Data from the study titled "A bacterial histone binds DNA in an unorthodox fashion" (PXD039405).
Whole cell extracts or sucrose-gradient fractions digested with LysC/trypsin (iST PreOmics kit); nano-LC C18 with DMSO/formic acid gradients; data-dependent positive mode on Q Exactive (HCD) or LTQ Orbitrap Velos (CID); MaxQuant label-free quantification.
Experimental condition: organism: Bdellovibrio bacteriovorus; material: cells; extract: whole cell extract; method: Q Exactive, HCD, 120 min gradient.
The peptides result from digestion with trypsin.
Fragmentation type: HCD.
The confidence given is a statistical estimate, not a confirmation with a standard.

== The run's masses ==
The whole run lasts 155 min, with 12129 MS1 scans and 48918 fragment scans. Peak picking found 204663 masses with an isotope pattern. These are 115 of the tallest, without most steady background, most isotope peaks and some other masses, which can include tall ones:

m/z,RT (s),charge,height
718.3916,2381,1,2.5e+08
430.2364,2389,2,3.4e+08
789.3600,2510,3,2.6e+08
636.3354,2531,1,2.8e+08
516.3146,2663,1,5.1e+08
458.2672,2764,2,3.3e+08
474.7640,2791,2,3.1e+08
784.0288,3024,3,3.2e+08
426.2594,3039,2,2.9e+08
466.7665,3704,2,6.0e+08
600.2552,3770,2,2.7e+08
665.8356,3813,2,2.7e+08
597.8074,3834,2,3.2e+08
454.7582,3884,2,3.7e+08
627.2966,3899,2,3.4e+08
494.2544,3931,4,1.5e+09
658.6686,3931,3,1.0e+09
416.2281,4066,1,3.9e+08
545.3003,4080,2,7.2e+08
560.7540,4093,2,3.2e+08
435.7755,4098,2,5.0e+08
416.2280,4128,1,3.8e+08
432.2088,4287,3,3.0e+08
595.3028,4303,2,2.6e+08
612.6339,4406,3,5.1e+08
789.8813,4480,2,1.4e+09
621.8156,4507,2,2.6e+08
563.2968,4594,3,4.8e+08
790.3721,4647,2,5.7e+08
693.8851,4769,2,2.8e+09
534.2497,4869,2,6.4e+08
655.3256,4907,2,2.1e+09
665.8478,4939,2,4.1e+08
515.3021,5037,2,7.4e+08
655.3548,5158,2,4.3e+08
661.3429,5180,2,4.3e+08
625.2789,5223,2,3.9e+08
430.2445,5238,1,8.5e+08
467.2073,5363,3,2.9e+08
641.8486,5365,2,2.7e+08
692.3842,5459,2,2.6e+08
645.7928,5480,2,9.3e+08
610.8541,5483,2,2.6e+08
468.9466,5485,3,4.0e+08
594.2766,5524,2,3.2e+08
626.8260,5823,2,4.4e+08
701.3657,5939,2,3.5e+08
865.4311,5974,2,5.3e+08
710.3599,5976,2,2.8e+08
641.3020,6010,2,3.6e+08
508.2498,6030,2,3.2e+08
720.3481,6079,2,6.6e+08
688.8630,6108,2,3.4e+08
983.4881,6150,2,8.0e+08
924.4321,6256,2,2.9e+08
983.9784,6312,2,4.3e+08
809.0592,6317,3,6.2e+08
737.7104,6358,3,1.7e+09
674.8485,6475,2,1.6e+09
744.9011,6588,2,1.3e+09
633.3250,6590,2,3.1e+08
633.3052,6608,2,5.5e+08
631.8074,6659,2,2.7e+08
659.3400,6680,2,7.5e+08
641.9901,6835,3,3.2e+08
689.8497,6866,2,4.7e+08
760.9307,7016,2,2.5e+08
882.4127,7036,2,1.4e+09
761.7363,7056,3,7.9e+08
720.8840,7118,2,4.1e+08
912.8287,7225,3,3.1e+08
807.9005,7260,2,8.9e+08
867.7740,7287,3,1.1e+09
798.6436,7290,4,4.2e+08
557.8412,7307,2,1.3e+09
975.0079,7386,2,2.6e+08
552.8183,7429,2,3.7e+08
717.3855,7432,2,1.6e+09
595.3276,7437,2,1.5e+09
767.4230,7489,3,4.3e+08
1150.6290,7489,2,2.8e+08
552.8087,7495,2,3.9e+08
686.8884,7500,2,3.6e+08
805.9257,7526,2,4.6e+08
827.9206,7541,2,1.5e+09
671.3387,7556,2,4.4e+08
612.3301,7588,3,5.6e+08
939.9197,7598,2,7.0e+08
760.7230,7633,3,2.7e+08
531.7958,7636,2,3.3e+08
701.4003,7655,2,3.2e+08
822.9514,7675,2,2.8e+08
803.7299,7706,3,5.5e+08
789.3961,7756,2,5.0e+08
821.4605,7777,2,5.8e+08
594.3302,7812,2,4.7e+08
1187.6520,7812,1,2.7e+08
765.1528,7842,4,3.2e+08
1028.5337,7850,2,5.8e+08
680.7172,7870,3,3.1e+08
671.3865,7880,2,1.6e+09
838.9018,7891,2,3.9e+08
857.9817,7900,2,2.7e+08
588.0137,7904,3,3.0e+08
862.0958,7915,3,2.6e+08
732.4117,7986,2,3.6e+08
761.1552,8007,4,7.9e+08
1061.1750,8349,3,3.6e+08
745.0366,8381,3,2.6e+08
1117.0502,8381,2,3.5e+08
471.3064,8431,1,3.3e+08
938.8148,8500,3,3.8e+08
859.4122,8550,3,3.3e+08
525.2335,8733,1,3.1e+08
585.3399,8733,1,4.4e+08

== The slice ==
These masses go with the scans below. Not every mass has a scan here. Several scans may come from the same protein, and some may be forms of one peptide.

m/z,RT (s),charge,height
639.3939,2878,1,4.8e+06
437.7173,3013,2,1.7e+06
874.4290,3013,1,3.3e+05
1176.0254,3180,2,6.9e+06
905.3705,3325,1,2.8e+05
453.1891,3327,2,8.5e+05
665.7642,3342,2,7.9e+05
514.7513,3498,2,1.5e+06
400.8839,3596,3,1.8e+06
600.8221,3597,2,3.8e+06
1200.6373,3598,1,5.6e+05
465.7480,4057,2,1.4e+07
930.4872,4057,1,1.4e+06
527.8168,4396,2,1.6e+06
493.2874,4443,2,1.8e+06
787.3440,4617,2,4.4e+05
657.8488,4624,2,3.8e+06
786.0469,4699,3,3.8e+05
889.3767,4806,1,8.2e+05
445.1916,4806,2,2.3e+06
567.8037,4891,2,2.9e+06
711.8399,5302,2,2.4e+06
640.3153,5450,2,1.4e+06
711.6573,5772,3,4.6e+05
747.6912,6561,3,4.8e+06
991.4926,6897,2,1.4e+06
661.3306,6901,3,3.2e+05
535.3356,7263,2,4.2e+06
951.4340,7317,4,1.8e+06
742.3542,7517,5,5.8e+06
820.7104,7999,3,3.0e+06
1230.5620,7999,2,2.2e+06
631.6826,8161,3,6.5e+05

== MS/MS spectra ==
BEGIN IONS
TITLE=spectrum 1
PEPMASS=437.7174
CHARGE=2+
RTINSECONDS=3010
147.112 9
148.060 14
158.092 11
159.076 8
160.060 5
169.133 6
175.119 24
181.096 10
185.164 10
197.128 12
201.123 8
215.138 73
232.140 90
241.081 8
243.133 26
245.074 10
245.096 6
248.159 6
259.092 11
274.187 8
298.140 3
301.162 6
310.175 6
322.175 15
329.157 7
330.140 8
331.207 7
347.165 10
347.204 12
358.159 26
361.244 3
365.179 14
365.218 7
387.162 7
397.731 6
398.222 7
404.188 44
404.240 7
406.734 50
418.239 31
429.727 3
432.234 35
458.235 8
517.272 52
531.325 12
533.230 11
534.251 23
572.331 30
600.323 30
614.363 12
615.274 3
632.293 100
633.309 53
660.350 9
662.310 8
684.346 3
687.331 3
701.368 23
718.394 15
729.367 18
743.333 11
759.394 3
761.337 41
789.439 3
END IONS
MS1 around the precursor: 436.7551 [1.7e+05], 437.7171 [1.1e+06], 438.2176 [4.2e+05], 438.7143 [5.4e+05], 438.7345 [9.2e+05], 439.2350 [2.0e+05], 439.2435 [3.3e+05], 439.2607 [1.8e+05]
Peak assignments:
| m/z | ion |
|---|---|
| 632.293 | y6 |
| 232.140 | y2 |
| 215.138 | a2 |
| 517.272 | y5 |
| 404.188 | y4 |
| 761.337 | y7 |
| 243.133 | b2 |
| 358.159 | b3 |
| 175.119 | y1 |
| 158.092 | y1-NH3 |
| 743.333 | y7-H2O |
| 245.074 | internal ED |
| 347.165 | y3 |
| 330.140 | y3-NH3 |
| 329.157 | y3-H2O |
| 387.162 | y4-NH3 |
| 615.274 | y6-NH3 |
Candidate sequences:
  IEDLGN(deam)GR	0.99
Protein: Aminopeptidase N (pepN, Q6MK88)

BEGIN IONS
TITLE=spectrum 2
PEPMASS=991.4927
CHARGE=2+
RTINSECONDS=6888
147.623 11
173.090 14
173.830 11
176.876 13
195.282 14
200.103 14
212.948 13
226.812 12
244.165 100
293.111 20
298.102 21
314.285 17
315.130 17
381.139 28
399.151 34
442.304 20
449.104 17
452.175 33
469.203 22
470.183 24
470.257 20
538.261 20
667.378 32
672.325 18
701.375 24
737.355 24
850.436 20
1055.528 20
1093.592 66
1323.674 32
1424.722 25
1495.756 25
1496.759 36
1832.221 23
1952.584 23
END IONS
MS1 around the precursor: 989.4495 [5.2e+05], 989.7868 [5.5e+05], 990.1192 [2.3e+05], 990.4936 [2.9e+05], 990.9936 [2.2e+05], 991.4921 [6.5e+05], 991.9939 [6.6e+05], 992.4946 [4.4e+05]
Peak assignments:
| m/z | ion |
|---|---|
| 244.165 | y2 |
| 1093.592 | y9 |
| 1496.759 | y13 iso1 |
| 399.151 | b4-NH3 |
| 667.378 | y5 |
| 1323.674 | y11 |
| 1424.722 | y12 |
| 1495.756 | y13 |
| 470.183 | b5-NH3 |
| 469.203 | b5-H2O |
| 298.102 | b3-NH3 |
| 315.130 | b3 |
| 200.103 | b2 |
| 173.090 | internal TA |
Candidate sequences:
  QADTAATTEPTEVFYLPK	0.90
Protein: Transcription regulator containing cAMP-binding domain (Bd2591, Q6MK23)

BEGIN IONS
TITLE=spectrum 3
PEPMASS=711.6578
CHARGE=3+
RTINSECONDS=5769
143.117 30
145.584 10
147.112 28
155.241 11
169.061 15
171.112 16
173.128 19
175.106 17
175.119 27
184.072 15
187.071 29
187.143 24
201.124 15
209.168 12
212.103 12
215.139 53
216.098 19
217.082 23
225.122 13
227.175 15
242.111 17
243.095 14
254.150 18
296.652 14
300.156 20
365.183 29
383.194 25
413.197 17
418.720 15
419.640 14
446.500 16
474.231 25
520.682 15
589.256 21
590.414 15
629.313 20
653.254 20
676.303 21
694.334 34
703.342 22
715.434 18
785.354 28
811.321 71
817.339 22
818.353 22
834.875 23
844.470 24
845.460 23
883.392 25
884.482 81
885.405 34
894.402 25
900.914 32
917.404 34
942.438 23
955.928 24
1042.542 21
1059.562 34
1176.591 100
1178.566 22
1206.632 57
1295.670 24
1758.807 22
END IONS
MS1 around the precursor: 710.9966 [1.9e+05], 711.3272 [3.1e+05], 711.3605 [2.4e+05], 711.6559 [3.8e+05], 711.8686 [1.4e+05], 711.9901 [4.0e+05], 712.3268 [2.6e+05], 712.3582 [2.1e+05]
Peak assignments:
| m/z | ion |
|---|---|
| 811.321 | y7 |
| 917.404 | y15 2+ |
| 885.405 | y15-CH4SO 2+ |
| 187.071 | b2 |
| 175.119 | y1 |
| 474.231 | y4-CH4SO |
| 383.194 | b4-H2O |
| 817.339 | y13 2+ |
| 589.256 | y5-CH4SO |
| 300.156 | b3 |
| 653.254 | y5 |
| 169.061 | b2-H2O |
Candidate sequences:
  EGLTVFRDQEFSADM(ox)TDR	0.90
Protein: Aminopeptidase N (pepN, Q6MK88)

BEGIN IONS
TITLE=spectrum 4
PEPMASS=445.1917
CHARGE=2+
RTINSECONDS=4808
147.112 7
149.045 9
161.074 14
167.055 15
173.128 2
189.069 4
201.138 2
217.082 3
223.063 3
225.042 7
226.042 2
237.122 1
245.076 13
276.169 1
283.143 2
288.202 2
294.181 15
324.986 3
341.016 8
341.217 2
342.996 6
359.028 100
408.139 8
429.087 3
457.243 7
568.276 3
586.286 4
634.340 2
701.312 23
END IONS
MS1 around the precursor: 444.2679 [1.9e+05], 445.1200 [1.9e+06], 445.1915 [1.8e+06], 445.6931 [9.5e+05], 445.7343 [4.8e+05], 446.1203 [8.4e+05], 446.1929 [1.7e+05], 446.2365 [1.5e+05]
Peak assignments:
| m/z | ion |
|---|---|
| 701.312 | y5 |
| 294.181 | y2 |
| 161.074 | a2 |
| 408.139 | internal DEY |
| 147.112 | y1 |
| 457.243 | y3 |
| 586.286 | y4 |
| 189.069 | b2 |
| 568.276 | y4-H2O |
| 276.169 | y2-H2O |
Candidate sequences:
  GMDEYFK	0.99
Protein: Aminopeptidase N (pepN, Q6MK88)

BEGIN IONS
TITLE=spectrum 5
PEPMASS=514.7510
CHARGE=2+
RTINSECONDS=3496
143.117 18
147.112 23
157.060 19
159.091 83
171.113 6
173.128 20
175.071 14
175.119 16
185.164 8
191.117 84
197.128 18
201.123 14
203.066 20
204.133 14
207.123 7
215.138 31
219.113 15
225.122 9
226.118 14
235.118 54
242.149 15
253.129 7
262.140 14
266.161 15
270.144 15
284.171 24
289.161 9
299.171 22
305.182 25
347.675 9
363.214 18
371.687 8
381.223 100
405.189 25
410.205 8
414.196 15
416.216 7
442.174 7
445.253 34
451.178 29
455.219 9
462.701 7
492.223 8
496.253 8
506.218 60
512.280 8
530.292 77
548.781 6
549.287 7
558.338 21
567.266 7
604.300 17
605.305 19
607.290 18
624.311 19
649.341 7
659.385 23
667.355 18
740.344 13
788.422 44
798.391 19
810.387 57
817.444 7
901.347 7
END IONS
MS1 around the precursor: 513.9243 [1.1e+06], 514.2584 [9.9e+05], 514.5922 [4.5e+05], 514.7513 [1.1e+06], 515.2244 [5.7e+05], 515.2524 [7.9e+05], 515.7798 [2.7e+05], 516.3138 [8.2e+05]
Peak assignments:
| m/z | ion |
|---|---|
| 381.223 | y3 |
| 191.117 | a2 |
| 159.091 | imm W |
| 810.387 | y6 |
| 405.189 | b3 |
| 284.171 | y2 |
| 147.112 | y1 |
| 624.311 | y5 |
| 607.290 | y5-NH3 |
| 363.214 | y3-H2O |
| 219.113 | b2 |
| 266.161 | y2-H2O |
| 496.253 | y4 |
Candidate sequences:
  AFWQDPHK	0.99
Protein: Aminopeptidase N (pepN, Q6MK88)
Likely interfering peptide: SDIQGLQMHPQTGK, 3+, precursor 513.92. Ions: b2 203.066, y2 204.133, y3 305.182, y5 530.292, y6 667.355, y7 798.391

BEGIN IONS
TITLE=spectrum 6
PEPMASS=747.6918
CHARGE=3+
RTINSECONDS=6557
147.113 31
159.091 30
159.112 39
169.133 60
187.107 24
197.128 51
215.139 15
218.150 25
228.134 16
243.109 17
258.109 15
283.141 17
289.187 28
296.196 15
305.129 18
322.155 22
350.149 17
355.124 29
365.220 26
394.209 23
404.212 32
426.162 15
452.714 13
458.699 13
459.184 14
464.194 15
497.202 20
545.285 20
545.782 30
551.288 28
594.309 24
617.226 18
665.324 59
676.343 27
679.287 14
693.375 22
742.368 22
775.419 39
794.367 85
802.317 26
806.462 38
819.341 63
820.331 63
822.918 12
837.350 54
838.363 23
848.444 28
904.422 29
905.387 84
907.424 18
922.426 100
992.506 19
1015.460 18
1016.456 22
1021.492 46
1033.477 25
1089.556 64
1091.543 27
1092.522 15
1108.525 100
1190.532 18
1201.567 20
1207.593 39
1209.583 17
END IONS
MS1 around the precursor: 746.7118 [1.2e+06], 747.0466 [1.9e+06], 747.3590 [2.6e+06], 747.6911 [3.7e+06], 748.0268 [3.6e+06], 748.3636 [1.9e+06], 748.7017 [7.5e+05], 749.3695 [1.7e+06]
Peak assignments:
| m/z | ion |
|---|---|
| 922.426 | y8 |
| 1108.525 | y10 |
| 794.367 | y7 |
| 819.341 | b7-H2O |
| 820.331 | b7-NH3 |
| 169.133 | internal PV-CO |
| 665.324 | y6 |
| 837.350 | b7 |
| 197.128 | internal PV |
| 1021.492 | y9 |
| 1207.593 | y11 |
| 159.112 | internal VS-CO |
| 404.212 | y4 |
| 147.113 | y1 |
| 159.091 | imm W |
| 904.422 | y8-H2O |
| 551.288 | y5 |
| 289.187 | y3 |
| 1033.477 | b9 |
| 218.150 | y2 |
| 187.107 | internal VS |
| 1016.456 | b9-H2O iso1 |
| 322.155 | a2 |
| 1201.567 | b11-H2O |
| 1015.460 | b9-H2O |
| 350.149 | b2 |
| 243.109 | internal NQ |
| 228.134 | internal VQ |
| 258.109 | internal QE |
| 296.196 | internal PVV |
| 464.194 | b3 |
| 679.287 | b5 |
| 452.714 | y8-H2O 2+ |
Candidate sequences:
  WYNQSGTPVVSVQENFDAAK as its M+1 isotope	0.99
Protein: Aminopeptidase N (pepN, Q6MK88)

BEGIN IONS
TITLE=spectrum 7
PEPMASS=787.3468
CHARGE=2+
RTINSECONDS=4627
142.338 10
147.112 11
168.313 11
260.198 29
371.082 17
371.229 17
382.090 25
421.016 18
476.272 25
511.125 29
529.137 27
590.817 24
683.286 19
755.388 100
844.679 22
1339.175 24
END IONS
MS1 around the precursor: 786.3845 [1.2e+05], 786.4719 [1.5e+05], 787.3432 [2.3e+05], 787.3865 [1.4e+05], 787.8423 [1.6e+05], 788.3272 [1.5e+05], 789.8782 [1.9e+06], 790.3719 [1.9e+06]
Peak assignments:
| m/z | ion |
|---|---|
| 260.198 | y2 |
| 476.272 | y4 |
| 147.112 | y1 |
Candidate sequences:
  (pyro)-QERC(cam)WHAM(ox)ESLK	0.60
Protein: a variant or close relative of Aminopeptidase N (pepN, Q6MK88), if the peptide is right

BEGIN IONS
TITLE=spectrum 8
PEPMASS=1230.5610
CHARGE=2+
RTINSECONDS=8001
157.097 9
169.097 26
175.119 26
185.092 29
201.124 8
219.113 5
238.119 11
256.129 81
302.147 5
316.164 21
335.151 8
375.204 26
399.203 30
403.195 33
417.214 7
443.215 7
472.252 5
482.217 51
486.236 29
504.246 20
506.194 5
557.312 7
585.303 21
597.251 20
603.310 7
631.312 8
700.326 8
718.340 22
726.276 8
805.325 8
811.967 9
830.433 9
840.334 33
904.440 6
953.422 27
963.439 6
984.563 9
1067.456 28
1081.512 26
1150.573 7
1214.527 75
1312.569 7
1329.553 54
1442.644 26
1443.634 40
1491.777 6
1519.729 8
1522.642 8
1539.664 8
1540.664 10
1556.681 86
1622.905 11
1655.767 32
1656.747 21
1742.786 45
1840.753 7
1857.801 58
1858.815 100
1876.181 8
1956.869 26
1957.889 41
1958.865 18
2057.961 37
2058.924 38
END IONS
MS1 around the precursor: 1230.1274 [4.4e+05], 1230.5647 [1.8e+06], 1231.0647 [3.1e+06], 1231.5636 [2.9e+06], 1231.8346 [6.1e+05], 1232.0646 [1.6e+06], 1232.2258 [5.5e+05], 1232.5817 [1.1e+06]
Peak assignments:
| m/z | ion |
|---|---|
| 1858.815 | y15 iso1 |
| 1556.681 | y12 |
| 256.129 | b3 |
| 1214.527 | y9 |
| 1857.801 | y15 |
| 1329.553 | y10 |
| 482.217 | y3 |
| 1742.786 | y14 |
| 840.334 | y6 |
| 403.195 | b4 |
| 1655.767 | y13 |
| 185.092 | b2 |
| 486.236 | b5-H2O |
| 1067.456 | y8 |
| 953.422 | y7 |
| 169.097 | internal PA |
| 375.204 | a4 |
| 1442.644 | y11 |
| 175.119 | y1 |
| 1956.869 | y16 |
| 718.340 | b7 |
| 585.303 | b6-H2O |
| 316.164 | internal PAF |
| 597.251 | y4 |
| 504.246 | b5 |
| 238.119 | b3-H2O |
| 1540.664 | y12-NH3 iso1 |
| 157.097 | a2 |
| 1539.664 | y12-NH3 |
| 700.326 | b7-H2O |
| 631.312 | internal PAFTVD |
| 335.151 | y2 |
| 201.124 | internal TV |
| 603.310 | b6 |
| 1840.753 | y15-NH3 |
| 417.214 | internal PAFT |
| 904.440 | b9 |
| 219.113 | internal AF |
Candidate sequences:
  SPAFTVDSVNLDFNLNEDFC(cam)R	0.99
Protein: Aminopeptidase N (pepN, Q6MK88)

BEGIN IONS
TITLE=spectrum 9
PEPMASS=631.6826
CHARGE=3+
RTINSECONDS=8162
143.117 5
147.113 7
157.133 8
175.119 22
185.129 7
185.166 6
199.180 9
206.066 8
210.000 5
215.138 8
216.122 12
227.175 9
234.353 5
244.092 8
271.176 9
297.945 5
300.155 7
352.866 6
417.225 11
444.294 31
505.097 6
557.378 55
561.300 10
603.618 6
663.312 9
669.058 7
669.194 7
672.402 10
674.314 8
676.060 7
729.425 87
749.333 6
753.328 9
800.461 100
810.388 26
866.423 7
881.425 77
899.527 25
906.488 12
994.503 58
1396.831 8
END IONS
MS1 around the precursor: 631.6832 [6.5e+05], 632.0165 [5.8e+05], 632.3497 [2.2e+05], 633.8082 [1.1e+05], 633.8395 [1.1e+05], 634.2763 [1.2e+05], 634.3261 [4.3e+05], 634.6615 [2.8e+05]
Peak assignments:
| m/z | ion |
|---|---|
| 800.461 | y8 |
| 729.425 | y7 |
| 557.378 | y5 |
| 444.294 | y4 |
| 899.527 | y9 |
| 175.119 | y1 |
| 672.402 | y6 |
| 271.176 | y2-NH3 |
| 244.092 | internal AGD |
| 157.133 | internal AL-CO |
| 185.129 | internal AL |
Candidate sequences:
  KPC(cam)YLFALVAGDLGVIR as its M+1 isotope	0.90
Protein: Aminopeptidase N (pepN, Q6MK88)

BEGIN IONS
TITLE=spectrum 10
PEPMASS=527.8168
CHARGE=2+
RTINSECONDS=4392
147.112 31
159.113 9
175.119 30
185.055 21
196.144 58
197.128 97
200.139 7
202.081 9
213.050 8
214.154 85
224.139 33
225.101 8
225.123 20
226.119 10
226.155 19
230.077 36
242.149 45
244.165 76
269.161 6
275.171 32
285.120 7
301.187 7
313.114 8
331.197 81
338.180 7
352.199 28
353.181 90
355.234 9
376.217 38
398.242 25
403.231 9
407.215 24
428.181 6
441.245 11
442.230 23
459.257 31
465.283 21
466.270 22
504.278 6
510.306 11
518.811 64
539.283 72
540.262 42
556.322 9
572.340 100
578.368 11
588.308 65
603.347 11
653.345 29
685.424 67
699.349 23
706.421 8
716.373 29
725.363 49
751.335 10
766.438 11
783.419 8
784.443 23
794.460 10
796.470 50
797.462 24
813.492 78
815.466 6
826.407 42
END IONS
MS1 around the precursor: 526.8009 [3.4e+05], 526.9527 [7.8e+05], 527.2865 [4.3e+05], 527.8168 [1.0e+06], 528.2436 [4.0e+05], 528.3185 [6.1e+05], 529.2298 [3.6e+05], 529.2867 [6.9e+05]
Peak assignments:
| m/z | ion |
|---|---|
| 572.340 | y5 |
| 353.181 | b3-NH3 |
| 214.154 | a2 |
| 331.197 | y3 |
| 813.492 | y7 |
| 244.165 | y2 |
| 685.424 | y6 |
| 518.811 | parent-H2O 2+ |
| 242.149 | b2 |
| 224.139 | b2-H2O |
| 147.112 | y1 |
| 459.257 | y4 |
| 352.199 | b3-H2O |
| 398.242 | y7-H2O 2+ |
| 442.230 | y4-NH3 |
| 466.270 | b4-NH3 |
| 465.283 | b4-H2O |
| 225.123 | b2-NH3 |
| 226.155 | y2-H2O |
| 441.245 | y4-H2O |
| 578.368 | b5-H2O |
| 355.234 | internal IQI |
| 706.421 | b6-H2O |
Candidate sequences:
  QIQILQSPK	0.99
Protein: Transcription regulator containing cAMP-binding domain (Bd2591, Q6MK23)

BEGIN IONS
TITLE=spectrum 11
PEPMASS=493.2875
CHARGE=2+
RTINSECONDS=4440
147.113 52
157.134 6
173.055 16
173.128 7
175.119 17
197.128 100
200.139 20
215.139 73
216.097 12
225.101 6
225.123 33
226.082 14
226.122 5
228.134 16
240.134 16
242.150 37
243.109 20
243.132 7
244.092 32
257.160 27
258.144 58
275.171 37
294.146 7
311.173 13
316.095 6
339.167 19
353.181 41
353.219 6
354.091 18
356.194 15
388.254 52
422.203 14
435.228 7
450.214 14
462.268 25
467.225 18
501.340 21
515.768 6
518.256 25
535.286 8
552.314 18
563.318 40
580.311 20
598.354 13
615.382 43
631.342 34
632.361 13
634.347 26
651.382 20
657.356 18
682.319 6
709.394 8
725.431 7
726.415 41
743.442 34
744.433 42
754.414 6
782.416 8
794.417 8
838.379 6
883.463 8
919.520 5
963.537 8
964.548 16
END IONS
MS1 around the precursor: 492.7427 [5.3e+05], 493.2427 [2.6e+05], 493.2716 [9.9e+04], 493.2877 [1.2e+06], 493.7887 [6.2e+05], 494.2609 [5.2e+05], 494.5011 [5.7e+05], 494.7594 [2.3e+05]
Peak assignments:
| m/z | ion |
|---|---|
| 215.139 | a2 |
| 258.144 | y2-NH3 |
| 147.113 | y1 |
| 388.254 | y3 |
| 615.382 | y5 |
| 353.181 | b3-H2O |
| 726.415 | y6-NH3 |
| 275.171 | y2 |
| 743.442 | y6 |
| 225.123 | b2-H2O |
| 257.160 | y2-H2O |
| 501.340 | y4 |
| 580.311 | b5-H2O |
| 467.225 | b4-H2O |
| 356.194 | internal LQN |
| 598.354 | y5-NH3 |
| 243.132 | b2 |
Candidate sequences:
  ELQNILQK	0.99
Protein: Transcription regulator containing cAMP-binding domain (Bd2591, Q6MK23)

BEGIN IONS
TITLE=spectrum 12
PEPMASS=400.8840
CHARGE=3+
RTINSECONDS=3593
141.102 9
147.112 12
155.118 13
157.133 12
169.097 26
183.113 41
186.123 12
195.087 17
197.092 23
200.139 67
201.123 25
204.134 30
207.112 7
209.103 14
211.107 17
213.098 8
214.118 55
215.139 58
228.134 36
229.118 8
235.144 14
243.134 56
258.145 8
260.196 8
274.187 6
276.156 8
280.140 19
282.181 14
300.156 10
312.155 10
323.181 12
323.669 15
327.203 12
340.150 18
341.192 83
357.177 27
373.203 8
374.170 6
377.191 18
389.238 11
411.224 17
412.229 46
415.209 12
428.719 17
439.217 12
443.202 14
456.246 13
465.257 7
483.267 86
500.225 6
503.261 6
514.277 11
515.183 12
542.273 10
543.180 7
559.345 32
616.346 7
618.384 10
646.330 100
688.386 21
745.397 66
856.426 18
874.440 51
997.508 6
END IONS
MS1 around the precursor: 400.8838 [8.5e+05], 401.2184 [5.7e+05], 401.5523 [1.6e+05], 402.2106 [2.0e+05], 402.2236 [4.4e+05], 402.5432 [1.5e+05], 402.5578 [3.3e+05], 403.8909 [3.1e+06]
Peak assignments:
| m/z | ion |
|---|---|
| 646.330 | y6 |
| 483.267 | y5 |
| 341.192 | y3 |
| 200.139 | internal NL-CO |
| 745.397 | y7 |
| 215.139 | internal LE-CO |
| 243.134 | internal LE |
| 214.118 | b2 |
| 874.440 | y8 |
| 412.229 | y4 |
| 228.134 | internal NL |
| 204.134 | y2 |
| 357.177 | internal NLE |
| 201.123 | internal EV-CO |
| 197.092 | b2-NH3 |
| 280.140 | internal AAH |
| 856.426 | y8-H2O |
| 211.107 | internal EV-H2O |
| 195.087 | internal HG |
| 428.719 | y8-H2O 2+ |
| 323.669 | y6 2+ |
| 443.202 | internal YAAH |
| 209.103 | internal AH |
| 456.246 | b4 |
| 186.123 | a2 |
| 323.181 | y3-H2O |
| 147.112 | y1 |
| 327.203 | b3 |
| 439.217 | b4-NH3 |
| 373.203 | y7 2+ |
| 229.118 | internal EV |
| 997.508 | b9 |
Candidate sequences:
  VNLEVYAAHGK	0.99
Protein: Aminopeptidase N (pepN, Q6MK88)

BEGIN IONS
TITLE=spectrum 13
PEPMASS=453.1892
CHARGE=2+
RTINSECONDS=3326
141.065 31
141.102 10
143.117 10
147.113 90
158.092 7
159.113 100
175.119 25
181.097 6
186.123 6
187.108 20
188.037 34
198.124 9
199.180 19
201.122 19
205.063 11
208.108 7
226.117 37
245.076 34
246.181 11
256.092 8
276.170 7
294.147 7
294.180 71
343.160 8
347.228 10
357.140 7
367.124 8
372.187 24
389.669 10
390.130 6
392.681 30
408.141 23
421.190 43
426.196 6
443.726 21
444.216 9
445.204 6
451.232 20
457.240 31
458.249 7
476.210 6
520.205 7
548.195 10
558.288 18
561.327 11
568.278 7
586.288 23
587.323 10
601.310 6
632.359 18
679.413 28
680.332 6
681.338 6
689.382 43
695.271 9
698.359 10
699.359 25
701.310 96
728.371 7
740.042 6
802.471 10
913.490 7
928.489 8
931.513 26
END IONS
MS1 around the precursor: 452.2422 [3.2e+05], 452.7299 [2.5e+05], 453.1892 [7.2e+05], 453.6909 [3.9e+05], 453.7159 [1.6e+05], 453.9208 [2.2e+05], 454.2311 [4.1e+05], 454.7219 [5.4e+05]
Relative to scan 4, this peptide measures about 16.00 Da heavier. Shared peaks include scan 4's y1, y2, y3, y4 and y5. Moved by the same mass: scan 4's b2 to 205.063.
Peak assignments:
| m/z | ion |
|---|---|
| 701.310 | y5 |
| 147.113 | y1 |
| 294.180 | y2 |
| 421.190 | parent-CH4SO 2+ |
| 457.240 | y3 |
| 141.065 | b2-CH4SO |
| 408.141 | internal DEY |
| 586.288 | y4 |
| 205.063 | b2 |
| 548.195 | b5-CH4SO |
| 256.092 | b3-CH4SO |
| 568.278 | y4-H2O |
| 276.170 | y2-H2O |
| 390.130 | internal DEY-H2O |
Candidate sequences:
  GM(ox)DEYFK	0.99
Protein: Aminopeptidase N (pepN, Q6MK88)

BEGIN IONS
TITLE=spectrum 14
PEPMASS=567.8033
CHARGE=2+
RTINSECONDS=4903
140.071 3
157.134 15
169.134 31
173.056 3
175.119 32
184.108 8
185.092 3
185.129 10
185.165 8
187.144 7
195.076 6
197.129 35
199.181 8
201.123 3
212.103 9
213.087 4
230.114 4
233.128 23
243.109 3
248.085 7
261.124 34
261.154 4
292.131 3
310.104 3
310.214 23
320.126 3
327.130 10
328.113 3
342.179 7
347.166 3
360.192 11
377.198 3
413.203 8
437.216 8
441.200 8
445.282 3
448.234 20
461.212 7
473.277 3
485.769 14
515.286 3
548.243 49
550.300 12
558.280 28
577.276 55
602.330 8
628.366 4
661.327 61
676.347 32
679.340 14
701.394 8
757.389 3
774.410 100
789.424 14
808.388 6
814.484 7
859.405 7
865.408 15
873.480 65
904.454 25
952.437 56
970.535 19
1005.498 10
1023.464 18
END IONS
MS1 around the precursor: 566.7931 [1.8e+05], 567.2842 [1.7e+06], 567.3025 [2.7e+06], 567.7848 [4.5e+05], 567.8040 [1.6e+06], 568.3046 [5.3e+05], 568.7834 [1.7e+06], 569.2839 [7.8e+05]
Peak assignments:
| m/z | ion |
|---|---|
| 774.410 | y7 |
| 873.480 | y8 |
| 661.327 | y6 |
| 548.243 | y5 |
| 197.129 | internal PV |
| 261.124 | b2 |
| 175.119 | y1 |
| 169.134 | internal PV-CO |
| 233.128 | a2 |
| 310.214 | internal PVL |
| 970.535 | y9 |
| 485.769 | y9 2+ |
| 360.192 | b3 |
| 342.179 | b3-H2O |
| 461.212 | y4 |
| 445.282 | a4 |
| 201.123 | internal LS |
| 473.277 | b4 |
| 347.166 | y3 |
| 173.056 | internal GD |
| 757.389 | y7-NH3 |
Candidate sequences:
  YPVLLSNGDR as its M+1 isotope	0.99
Protein: Aminopeptidase N (pepN, Q6MK88)

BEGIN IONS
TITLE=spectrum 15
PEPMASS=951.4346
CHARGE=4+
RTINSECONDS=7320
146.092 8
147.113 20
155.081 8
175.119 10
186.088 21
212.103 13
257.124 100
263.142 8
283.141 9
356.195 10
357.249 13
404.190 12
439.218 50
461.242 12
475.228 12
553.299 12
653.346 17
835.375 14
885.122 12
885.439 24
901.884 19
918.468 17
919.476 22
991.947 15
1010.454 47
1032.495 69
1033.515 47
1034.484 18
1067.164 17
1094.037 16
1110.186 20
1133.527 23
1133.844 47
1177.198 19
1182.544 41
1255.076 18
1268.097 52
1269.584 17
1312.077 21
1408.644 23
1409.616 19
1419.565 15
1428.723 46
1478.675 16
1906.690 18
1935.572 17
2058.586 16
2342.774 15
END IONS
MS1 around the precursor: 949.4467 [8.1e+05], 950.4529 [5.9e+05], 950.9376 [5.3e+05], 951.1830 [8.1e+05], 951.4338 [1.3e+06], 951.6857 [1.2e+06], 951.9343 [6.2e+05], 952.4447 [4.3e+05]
Peak assignments:
| m/z | ion |
|---|---|
| 257.124 | b3 |
| 1032.495 | y8 |
| 1268.097 | y21 2+ |
| 439.218 | y3 |
| 885.439 | y7 |
| 1408.644 | y11 |
| 147.113 | y1 |
| 653.346 | y5 |
| 475.228 | b5 |
| 404.190 | b4 |
| 283.141 | internal PNA |
Candidate sequences:
  AGQFAEDAGPNAHPVRPESC(cam)MAVDNFFTMTIYEK as its M+2 isotope	0.75
  AGQFAEDAGPN(deam)AHPVRPESC(cam)MAVDNFFTMTIYEK as its M+1 isotope	0.15
Deamidation and a 13C precursor both add about 1 Da.
Protein: Aminopeptidase N (pepN, Q6MK88)

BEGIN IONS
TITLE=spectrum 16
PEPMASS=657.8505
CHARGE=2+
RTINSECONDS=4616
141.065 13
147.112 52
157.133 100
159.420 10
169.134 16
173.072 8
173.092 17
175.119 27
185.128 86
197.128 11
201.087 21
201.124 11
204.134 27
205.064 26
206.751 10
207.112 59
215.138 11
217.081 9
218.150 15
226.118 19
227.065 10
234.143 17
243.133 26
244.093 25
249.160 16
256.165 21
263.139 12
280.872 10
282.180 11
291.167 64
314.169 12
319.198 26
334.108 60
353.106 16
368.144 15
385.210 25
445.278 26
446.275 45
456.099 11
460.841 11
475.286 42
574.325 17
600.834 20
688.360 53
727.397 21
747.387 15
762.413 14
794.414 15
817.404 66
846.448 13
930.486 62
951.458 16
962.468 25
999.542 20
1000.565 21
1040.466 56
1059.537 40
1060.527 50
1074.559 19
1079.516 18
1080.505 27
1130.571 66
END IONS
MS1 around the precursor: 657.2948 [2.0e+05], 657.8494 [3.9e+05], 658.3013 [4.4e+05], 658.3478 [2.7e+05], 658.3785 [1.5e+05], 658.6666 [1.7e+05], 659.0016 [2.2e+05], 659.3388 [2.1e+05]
Peak assignments:
| m/z | ion |
|---|---|
| 157.133 | a2 |
| 185.128 | b2 |
| 817.404 | y7 |
| 1130.571 | y10 |
| 930.486 | y8 |
| 688.360 | y6 |
| 147.112 | y1 |
| 1059.537 | y9 |
| 445.278 | y4 |
| 385.210 | b4 |
| 256.165 | b3 |
| 574.325 | y5 |
| 314.169 | internal LAE |
Candidate sequences:
  ALAELENEGQIK	0.99
Protein: Transcription regulator containing cAMP-binding domain (Bd2591, Q6MK23)

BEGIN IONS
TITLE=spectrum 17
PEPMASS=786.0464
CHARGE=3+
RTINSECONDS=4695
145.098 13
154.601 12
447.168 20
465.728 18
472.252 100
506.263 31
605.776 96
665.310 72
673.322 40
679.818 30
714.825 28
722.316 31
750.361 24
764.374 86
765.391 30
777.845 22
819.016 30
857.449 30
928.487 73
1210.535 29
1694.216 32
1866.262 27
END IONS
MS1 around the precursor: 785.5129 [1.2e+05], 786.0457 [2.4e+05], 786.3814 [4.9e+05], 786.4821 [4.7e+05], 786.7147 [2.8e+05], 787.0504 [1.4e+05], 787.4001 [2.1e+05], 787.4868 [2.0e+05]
Peak assignments:
| m/z | ion |
|---|---|
| 472.252 | y4 |
| 605.776 | b11 2+ |
| 764.374 | b7 |
| 928.487 | y9 |
| 665.310 | b6 |
| 673.322 | y6 |
| 857.449 | y8 |
| 1210.535 | b11 |
| 714.825 | b13 2+ |
| 750.361 | b14 2+ |
Candidate sequences:
  RHDGQAVTTEDFAAAISNPNNK	0.90
Protein: Aminopeptidase N (pepN, Q6MK88)

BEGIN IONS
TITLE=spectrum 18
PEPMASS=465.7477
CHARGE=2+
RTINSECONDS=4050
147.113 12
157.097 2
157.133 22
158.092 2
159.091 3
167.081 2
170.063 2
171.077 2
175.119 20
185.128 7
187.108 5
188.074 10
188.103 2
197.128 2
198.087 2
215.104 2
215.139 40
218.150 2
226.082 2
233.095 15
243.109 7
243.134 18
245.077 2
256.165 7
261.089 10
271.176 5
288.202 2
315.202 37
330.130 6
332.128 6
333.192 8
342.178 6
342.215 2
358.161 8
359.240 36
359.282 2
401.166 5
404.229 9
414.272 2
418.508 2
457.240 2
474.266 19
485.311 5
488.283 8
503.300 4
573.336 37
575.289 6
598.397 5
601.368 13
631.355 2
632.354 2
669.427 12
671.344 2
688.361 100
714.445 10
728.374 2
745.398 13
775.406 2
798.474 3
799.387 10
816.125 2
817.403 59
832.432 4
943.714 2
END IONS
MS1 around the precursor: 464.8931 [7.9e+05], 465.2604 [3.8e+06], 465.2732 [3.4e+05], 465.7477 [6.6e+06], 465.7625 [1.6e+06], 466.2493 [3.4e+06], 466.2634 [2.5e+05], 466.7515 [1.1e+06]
Peak assignments:
| m/z | ion |
|---|---|
| 688.361 | y6 |
| 817.403 | y7 |
| 215.139 | a2 |
| 573.336 | y5 |
| 359.240 | y3 |
| 157.133 | internal AL-CO |
| 175.119 | y1 |
| 474.266 | y4 |
| 243.134 | b2 |
| 799.387 | y7-H2O |
| 358.161 | b3 |
| 185.128 | internal AL |
| 330.130 | internal DVD |
| 271.176 | y2-NH3 |
| 401.166 | internal DVDA |
| 187.108 | internal DV-CO |
| 288.202 | y2 |
| 245.077 | internal ED |
| 158.092 | y1-NH3 |
| 342.215 | y3-NH3 |
| 215.104 | internal DV |
Candidate sequences:
  IEDVDALR	0.99
Protein: Aminopeptidase N (pepN, Q6MK88)
Likely interfering peptide: MEALAVPAK, 2+, precursor 465.26. Ions: y1 147.113, y2 218.150, b2 261.089, y3 315.202, b3 332.128, y4 414.272, y5 485.311, y7 669.427, y8 798.474

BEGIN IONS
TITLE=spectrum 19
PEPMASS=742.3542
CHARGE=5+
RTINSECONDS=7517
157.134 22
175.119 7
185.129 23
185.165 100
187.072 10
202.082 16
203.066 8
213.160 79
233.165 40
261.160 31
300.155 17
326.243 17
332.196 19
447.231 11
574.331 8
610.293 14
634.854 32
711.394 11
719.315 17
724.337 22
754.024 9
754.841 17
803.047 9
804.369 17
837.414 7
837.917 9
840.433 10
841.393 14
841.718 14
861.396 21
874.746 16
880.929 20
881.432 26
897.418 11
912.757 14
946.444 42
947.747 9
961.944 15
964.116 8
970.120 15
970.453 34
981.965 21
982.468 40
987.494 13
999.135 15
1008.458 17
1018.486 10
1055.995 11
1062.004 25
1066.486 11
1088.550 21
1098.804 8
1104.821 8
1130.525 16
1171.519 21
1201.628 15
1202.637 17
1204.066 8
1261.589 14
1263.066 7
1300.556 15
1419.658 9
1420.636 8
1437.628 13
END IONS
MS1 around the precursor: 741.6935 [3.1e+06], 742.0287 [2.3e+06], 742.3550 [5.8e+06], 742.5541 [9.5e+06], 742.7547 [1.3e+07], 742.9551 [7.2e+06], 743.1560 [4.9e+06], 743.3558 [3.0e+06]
Peak assignments:
| m/z | ion |
|---|---|
| 185.165 | a2 |
| 213.160 | b2 |
| 946.444 | y24 3+ |
| 970.453 | y25 3+ iso1 |
| 1062.004 | y18 2+ |
| 185.129 | internal LA |
| 724.337 | y6 |
| 157.134 | internal LA-CO |
| 1171.519 | y9 |
| 861.396 | y7 |
| 719.315 | y11 2+ |
| 1008.458 | y8 |
| 300.155 | internal LAD |
| 326.243 | b3 |
| 754.841 | y12 2+ |
| 804.369 | y13 2+ |
| 202.082 | internal SN |
| 1130.525 | y19 2+ |
| 970.120 | y25 3+ |
| 961.944 | y16 2+ |
| 1300.556 | y10 |
| 999.135 | y26 3+ |
| 1261.589 | y21 2+ |
| 610.293 | y5 |
| 841.393 | y21 3+ |
| 912.757 | y23 3+ |
| 1437.628 | y11 |
| 447.231 | y4 |
| 897.418 | y15 2+ |
| 187.072 | internal AD |
| 1018.486 | y17 2+ |
| 754.024 | y19 3+ |
| 803.047 | y20 3+ |
| 203.066 | internal DS |
| 1204.066 | y20 2+ |
| 175.119 | y1 |
Candidate sequences:
  LVLADSNSATDVDFHSIESVVAHEYFHNYTGNR	0.99
Protein: Aminopeptidase N (pepN, Q6MK88)

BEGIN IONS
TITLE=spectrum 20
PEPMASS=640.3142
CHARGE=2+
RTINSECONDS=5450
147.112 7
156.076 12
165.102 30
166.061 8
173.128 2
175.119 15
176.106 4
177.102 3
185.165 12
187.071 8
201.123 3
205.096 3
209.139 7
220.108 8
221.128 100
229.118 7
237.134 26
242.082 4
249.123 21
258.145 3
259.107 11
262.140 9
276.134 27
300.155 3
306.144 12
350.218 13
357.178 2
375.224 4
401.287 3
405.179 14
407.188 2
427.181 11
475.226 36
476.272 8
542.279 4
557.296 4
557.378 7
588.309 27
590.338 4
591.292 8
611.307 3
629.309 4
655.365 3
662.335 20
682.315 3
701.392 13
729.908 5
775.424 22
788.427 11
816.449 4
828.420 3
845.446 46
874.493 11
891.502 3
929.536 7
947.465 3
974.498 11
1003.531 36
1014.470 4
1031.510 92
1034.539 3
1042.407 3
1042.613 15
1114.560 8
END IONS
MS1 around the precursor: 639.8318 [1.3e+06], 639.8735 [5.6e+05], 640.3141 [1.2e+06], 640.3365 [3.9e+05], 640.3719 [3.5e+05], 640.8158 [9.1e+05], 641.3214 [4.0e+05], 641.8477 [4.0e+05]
Peak assignments:
| m/z | ion |
|---|---|
| 221.128 | a2 |
| 1031.510 | y10 |
| 845.446 | y8 |
| 475.226 | y4 |
| 588.309 | y5 |
| 249.123 | b2 |
| 175.119 | y1 |
| 701.392 | y6 |
| 306.144 | b3 |
| 788.427 | y7 |
| 187.071 | internal GE |
| 828.420 | y8-NH3 |
| 258.145 | internal GSL |
| 201.123 | internal SL |
| 177.102 | internal FG-CO |
| 205.096 | internal FG |
| 173.128 | internal SL-CO |
Candidate sequences:
  TFGEGSLLGQDR	0.90
Protein: Transcription regulator containing cAMP-binding domain (Bd2591, Q6MK23)
Likely interfering peptide: FQEVIADTIDK, 2+, precursor 639.83. Ions: y1 147.112, y2 262.140, b2 276.134, y3 375.224, b3 405.179, y4 476.272, y6 662.335, y8 874.493, y9 1003.531

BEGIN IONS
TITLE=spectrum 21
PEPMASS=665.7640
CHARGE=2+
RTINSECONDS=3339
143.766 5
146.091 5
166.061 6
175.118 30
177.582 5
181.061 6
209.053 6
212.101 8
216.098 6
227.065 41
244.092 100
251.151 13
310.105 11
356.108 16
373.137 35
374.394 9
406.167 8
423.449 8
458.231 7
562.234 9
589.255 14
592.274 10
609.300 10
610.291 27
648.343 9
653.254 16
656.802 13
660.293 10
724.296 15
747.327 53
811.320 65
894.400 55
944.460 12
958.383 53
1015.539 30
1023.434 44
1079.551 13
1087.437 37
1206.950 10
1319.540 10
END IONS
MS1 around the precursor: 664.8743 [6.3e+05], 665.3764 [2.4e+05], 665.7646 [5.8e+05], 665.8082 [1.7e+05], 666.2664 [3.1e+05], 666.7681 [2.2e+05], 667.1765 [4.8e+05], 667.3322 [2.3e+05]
Relative to scan 3, the neutral mass is about 802.44 Da lighter. The peaks in common include scan 3's y1, y5 and y7.
Peak assignments:
| m/z | ion |
|---|---|
| 244.092 | b2 |
| 811.320 | y7 |
| 894.400 | y8-CH4SO |
| 958.383 | y8 |
| 747.327 | y7-CH4SO |
| 1023.434 | y9-CH4SO |
| 227.065 | b2-NH3 |
| 1087.437 | y9 |
| 373.137 | b3 |
| 175.118 | y1 |
| 653.254 | y5 |
| 356.108 | b3-NH3 |
| 724.296 | y6 |
| 589.255 | y5-CH4SO |
| 660.293 | y6-CH4SO |
| 406.167 | y7 2+ |
| 216.098 | a2 |
Candidate sequences:
  DQEFSADM(ox)TDR	0.99
Protein: Aminopeptidase N (pepN, Q6MK88)

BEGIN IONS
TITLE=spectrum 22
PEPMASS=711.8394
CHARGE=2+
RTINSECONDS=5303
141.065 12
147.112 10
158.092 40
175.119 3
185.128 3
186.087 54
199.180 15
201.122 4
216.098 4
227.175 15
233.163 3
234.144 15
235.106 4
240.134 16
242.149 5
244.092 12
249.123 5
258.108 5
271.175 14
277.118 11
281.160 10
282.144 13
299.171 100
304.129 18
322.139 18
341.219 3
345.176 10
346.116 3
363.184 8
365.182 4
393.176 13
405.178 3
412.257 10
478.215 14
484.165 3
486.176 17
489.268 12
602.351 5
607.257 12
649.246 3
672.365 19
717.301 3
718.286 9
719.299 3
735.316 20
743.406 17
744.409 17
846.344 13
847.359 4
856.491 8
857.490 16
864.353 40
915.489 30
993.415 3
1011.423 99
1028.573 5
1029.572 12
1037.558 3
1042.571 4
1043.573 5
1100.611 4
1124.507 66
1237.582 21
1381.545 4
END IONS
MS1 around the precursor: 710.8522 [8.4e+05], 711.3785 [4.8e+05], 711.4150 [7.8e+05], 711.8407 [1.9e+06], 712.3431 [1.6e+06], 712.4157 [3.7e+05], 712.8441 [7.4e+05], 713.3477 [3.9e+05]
Peak assignments:
| m/z | ion |
|---|---|
| 299.171 | b3 |
| 1011.423 | y8 |
| 1124.507 | y9 |
| 186.087 | b2 |
| 158.092 | a2 |
| 864.353 | y7 |
| 1237.582 | y10 |
| 735.316 | y6 |
| 227.175 | internal LL |
| 234.144 | y2 |
| 199.180 | internal LL-CO |
| 271.175 | a3 |
| 478.215 | y4 |
| 282.144 | b3-NH3 |
| 846.344 | y7-H2O |
| 607.257 | y5 |
| 277.118 | internal FE |
| 147.112 | y1 |
| 281.160 | b3-H2O |
| 345.176 | y3-H2O |
| 412.257 | b4 |
| 718.286 | y6-NH3 |
| 363.184 | y3 |
| 249.123 | internal FE-CO |
| 258.108 | internal EQ |
| 405.178 | internal FEQ |
| 993.415 | y8-H2O |
| 717.301 | y6-H2O |
| 185.128 | internal AL |
Candidate sequences:
  NALLFEQEDESK	0.99
Protein: Transcription regulator containing cAMP-binding domain (Bd2591, Q6MK23)

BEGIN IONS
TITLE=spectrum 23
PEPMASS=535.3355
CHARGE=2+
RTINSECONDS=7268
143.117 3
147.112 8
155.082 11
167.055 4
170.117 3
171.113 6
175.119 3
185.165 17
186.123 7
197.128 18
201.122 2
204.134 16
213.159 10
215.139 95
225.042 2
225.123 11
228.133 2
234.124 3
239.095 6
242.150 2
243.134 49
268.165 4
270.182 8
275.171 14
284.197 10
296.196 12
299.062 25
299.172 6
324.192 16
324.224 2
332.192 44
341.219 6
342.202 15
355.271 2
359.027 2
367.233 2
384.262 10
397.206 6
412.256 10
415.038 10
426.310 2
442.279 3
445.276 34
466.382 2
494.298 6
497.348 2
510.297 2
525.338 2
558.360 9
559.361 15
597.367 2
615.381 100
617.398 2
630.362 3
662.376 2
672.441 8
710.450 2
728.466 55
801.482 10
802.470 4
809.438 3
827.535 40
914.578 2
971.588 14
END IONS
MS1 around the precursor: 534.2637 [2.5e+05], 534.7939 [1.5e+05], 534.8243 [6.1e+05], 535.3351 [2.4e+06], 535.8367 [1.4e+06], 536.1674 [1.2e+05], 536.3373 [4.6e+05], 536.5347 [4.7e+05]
Peak assignments:
| m/z | ion |
|---|---|
| 615.381 | y7 |
| 215.139 | a2 |
| 728.466 | y8 |
| 243.134 | b2 |
| 332.192 | y4 |
| 827.535 | y9 |
| 445.276 | y5 |
| 185.165 | internal IV-CO |
| 204.134 | y2 |
| 324.192 | b3-H2O |
| 342.202 | b3 |
| 275.171 | y3 |
| 225.123 | b2-H2O |
| 213.159 | internal IV |
| 284.197 | internal LGL |
| 558.360 | y6 |
| 270.182 | internal VLG |
| 147.112 | y1 |
| 186.123 | y2-H2O |
| 171.113 | internal LG |
| 494.298 | b5-H2O |
| 299.172 | internal LGAG |
| 341.219 | internal GLLG |
| 143.117 | internal LG-CO |
| 242.150 | internal LGA |
Candidate sequences:
  EIVLGLLGAGK	0.99
Protein: Transcription regulator containing cAMP-binding domain (Bd2591, Q6MK23)

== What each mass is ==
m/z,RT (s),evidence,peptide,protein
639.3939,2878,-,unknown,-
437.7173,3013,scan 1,IEDLGN(deam)GR,pepN
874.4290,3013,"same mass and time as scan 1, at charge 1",IEDLGN(deam)GR,pepN
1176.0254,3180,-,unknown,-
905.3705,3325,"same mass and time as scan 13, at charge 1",GM(ox)DEYFK,pepN
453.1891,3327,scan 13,GM(ox)DEYFK,pepN
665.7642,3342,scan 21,DQEFSADM(ox)TDR,pepN
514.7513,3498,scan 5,AFWQDPHK,pepN
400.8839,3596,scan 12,VNLEVYAAHGK,pepN
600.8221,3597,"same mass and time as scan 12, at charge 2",VNLEVYAAHGK,pepN
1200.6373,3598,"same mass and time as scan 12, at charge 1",VNLEVYAAHGK,pepN
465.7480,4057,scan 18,IEDVDALR,pepN
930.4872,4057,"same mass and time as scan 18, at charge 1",IEDVDALR,pepN
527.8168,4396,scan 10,QIQILQSPK,Transcription regulator containing cAMP-binding domain (Q6MK23)
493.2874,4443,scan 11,ELQNILQK,Transcription regulator containing cAMP-binding domain (Q6MK23)
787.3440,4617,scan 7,(pyro)-QERC(cam)WHAM(ox)ESLK (uncertain),"a variant or close relative of pepN, if the peptide is right"
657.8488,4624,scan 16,ALAELENEGQIK,Transcription regulator containing cAMP-binding domain (Q6MK23)
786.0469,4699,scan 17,RHDGQAVTTEDFAAAISNPNNK,pepN
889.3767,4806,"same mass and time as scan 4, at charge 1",GMDEYFK,pepN
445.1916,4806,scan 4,GMDEYFK,pepN
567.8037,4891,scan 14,YPVLLSNGDR as its M+1 isotope,pepN
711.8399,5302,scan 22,NALLFEQEDESK,Transcription regulator containing cAMP-binding domain (Q6MK23)
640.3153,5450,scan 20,TFGEGSLLGQDR,Transcription regulator containing cAMP-binding domain (Q6MK23)
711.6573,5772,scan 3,EGLTVFRDQEFSADM(ox)TDR,pepN
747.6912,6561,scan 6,WYNQSGTPVVSVQENFDAAK as its M+1 isotope,pepN
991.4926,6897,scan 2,QADTAATTEPTEVFYLPK,Transcription regulator containing cAMP-binding domain (Q6MK23)
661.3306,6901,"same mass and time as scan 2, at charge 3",QADTAATTEPTEVFYLPK,Transcription regulator containing cAMP-binding domain (Q6MK23)
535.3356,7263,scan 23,EIVLGLLGAGK,Transcription regulator containing cAMP-binding domain (Q6MK23)
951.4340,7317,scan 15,AGQFAEDAGPNAHPVRPESC(cam)MAVDNFFTMTIYEK as its M+2 isotope (uncertain),pepN
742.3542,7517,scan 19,LVLADSNSATDVDFHSIESVVAHEYFHNYTGNR,pepN
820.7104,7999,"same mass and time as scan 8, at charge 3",SPAFTVDSVNLDFNLNEDFC(cam)R,pepN
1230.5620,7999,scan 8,SPAFTVDSVNLDFNLNEDFC(cam)R,pepN
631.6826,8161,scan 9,KPC(cam)YLFALVAGDLGVIR as its M+1 isotope,pepN

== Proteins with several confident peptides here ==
- Scans 1, 3, 4, 5, 6, 8, 9, 12, 13, 14, 15, 17, 18, 19 and 21: 14 peptides of Aminopeptidase N (pepN, Q6MK88). These scans cover residues 13-33, 150-159, 162-169, 172-196, 207-217, 273-305, 318-335, 340-381, 401-429 and 437-456 of its 873 residues. Scan 7 may belong here too.
- Scans 2, 10, 11, 16, 20, 22 and 23: 7 peptides of Transcription regulator containing cAMP-binding domain (Bd2591, Q6MK23). These scans cover residues 35-46, 67-107, 109-116, 190-201 and 206-214 of its 214 residues.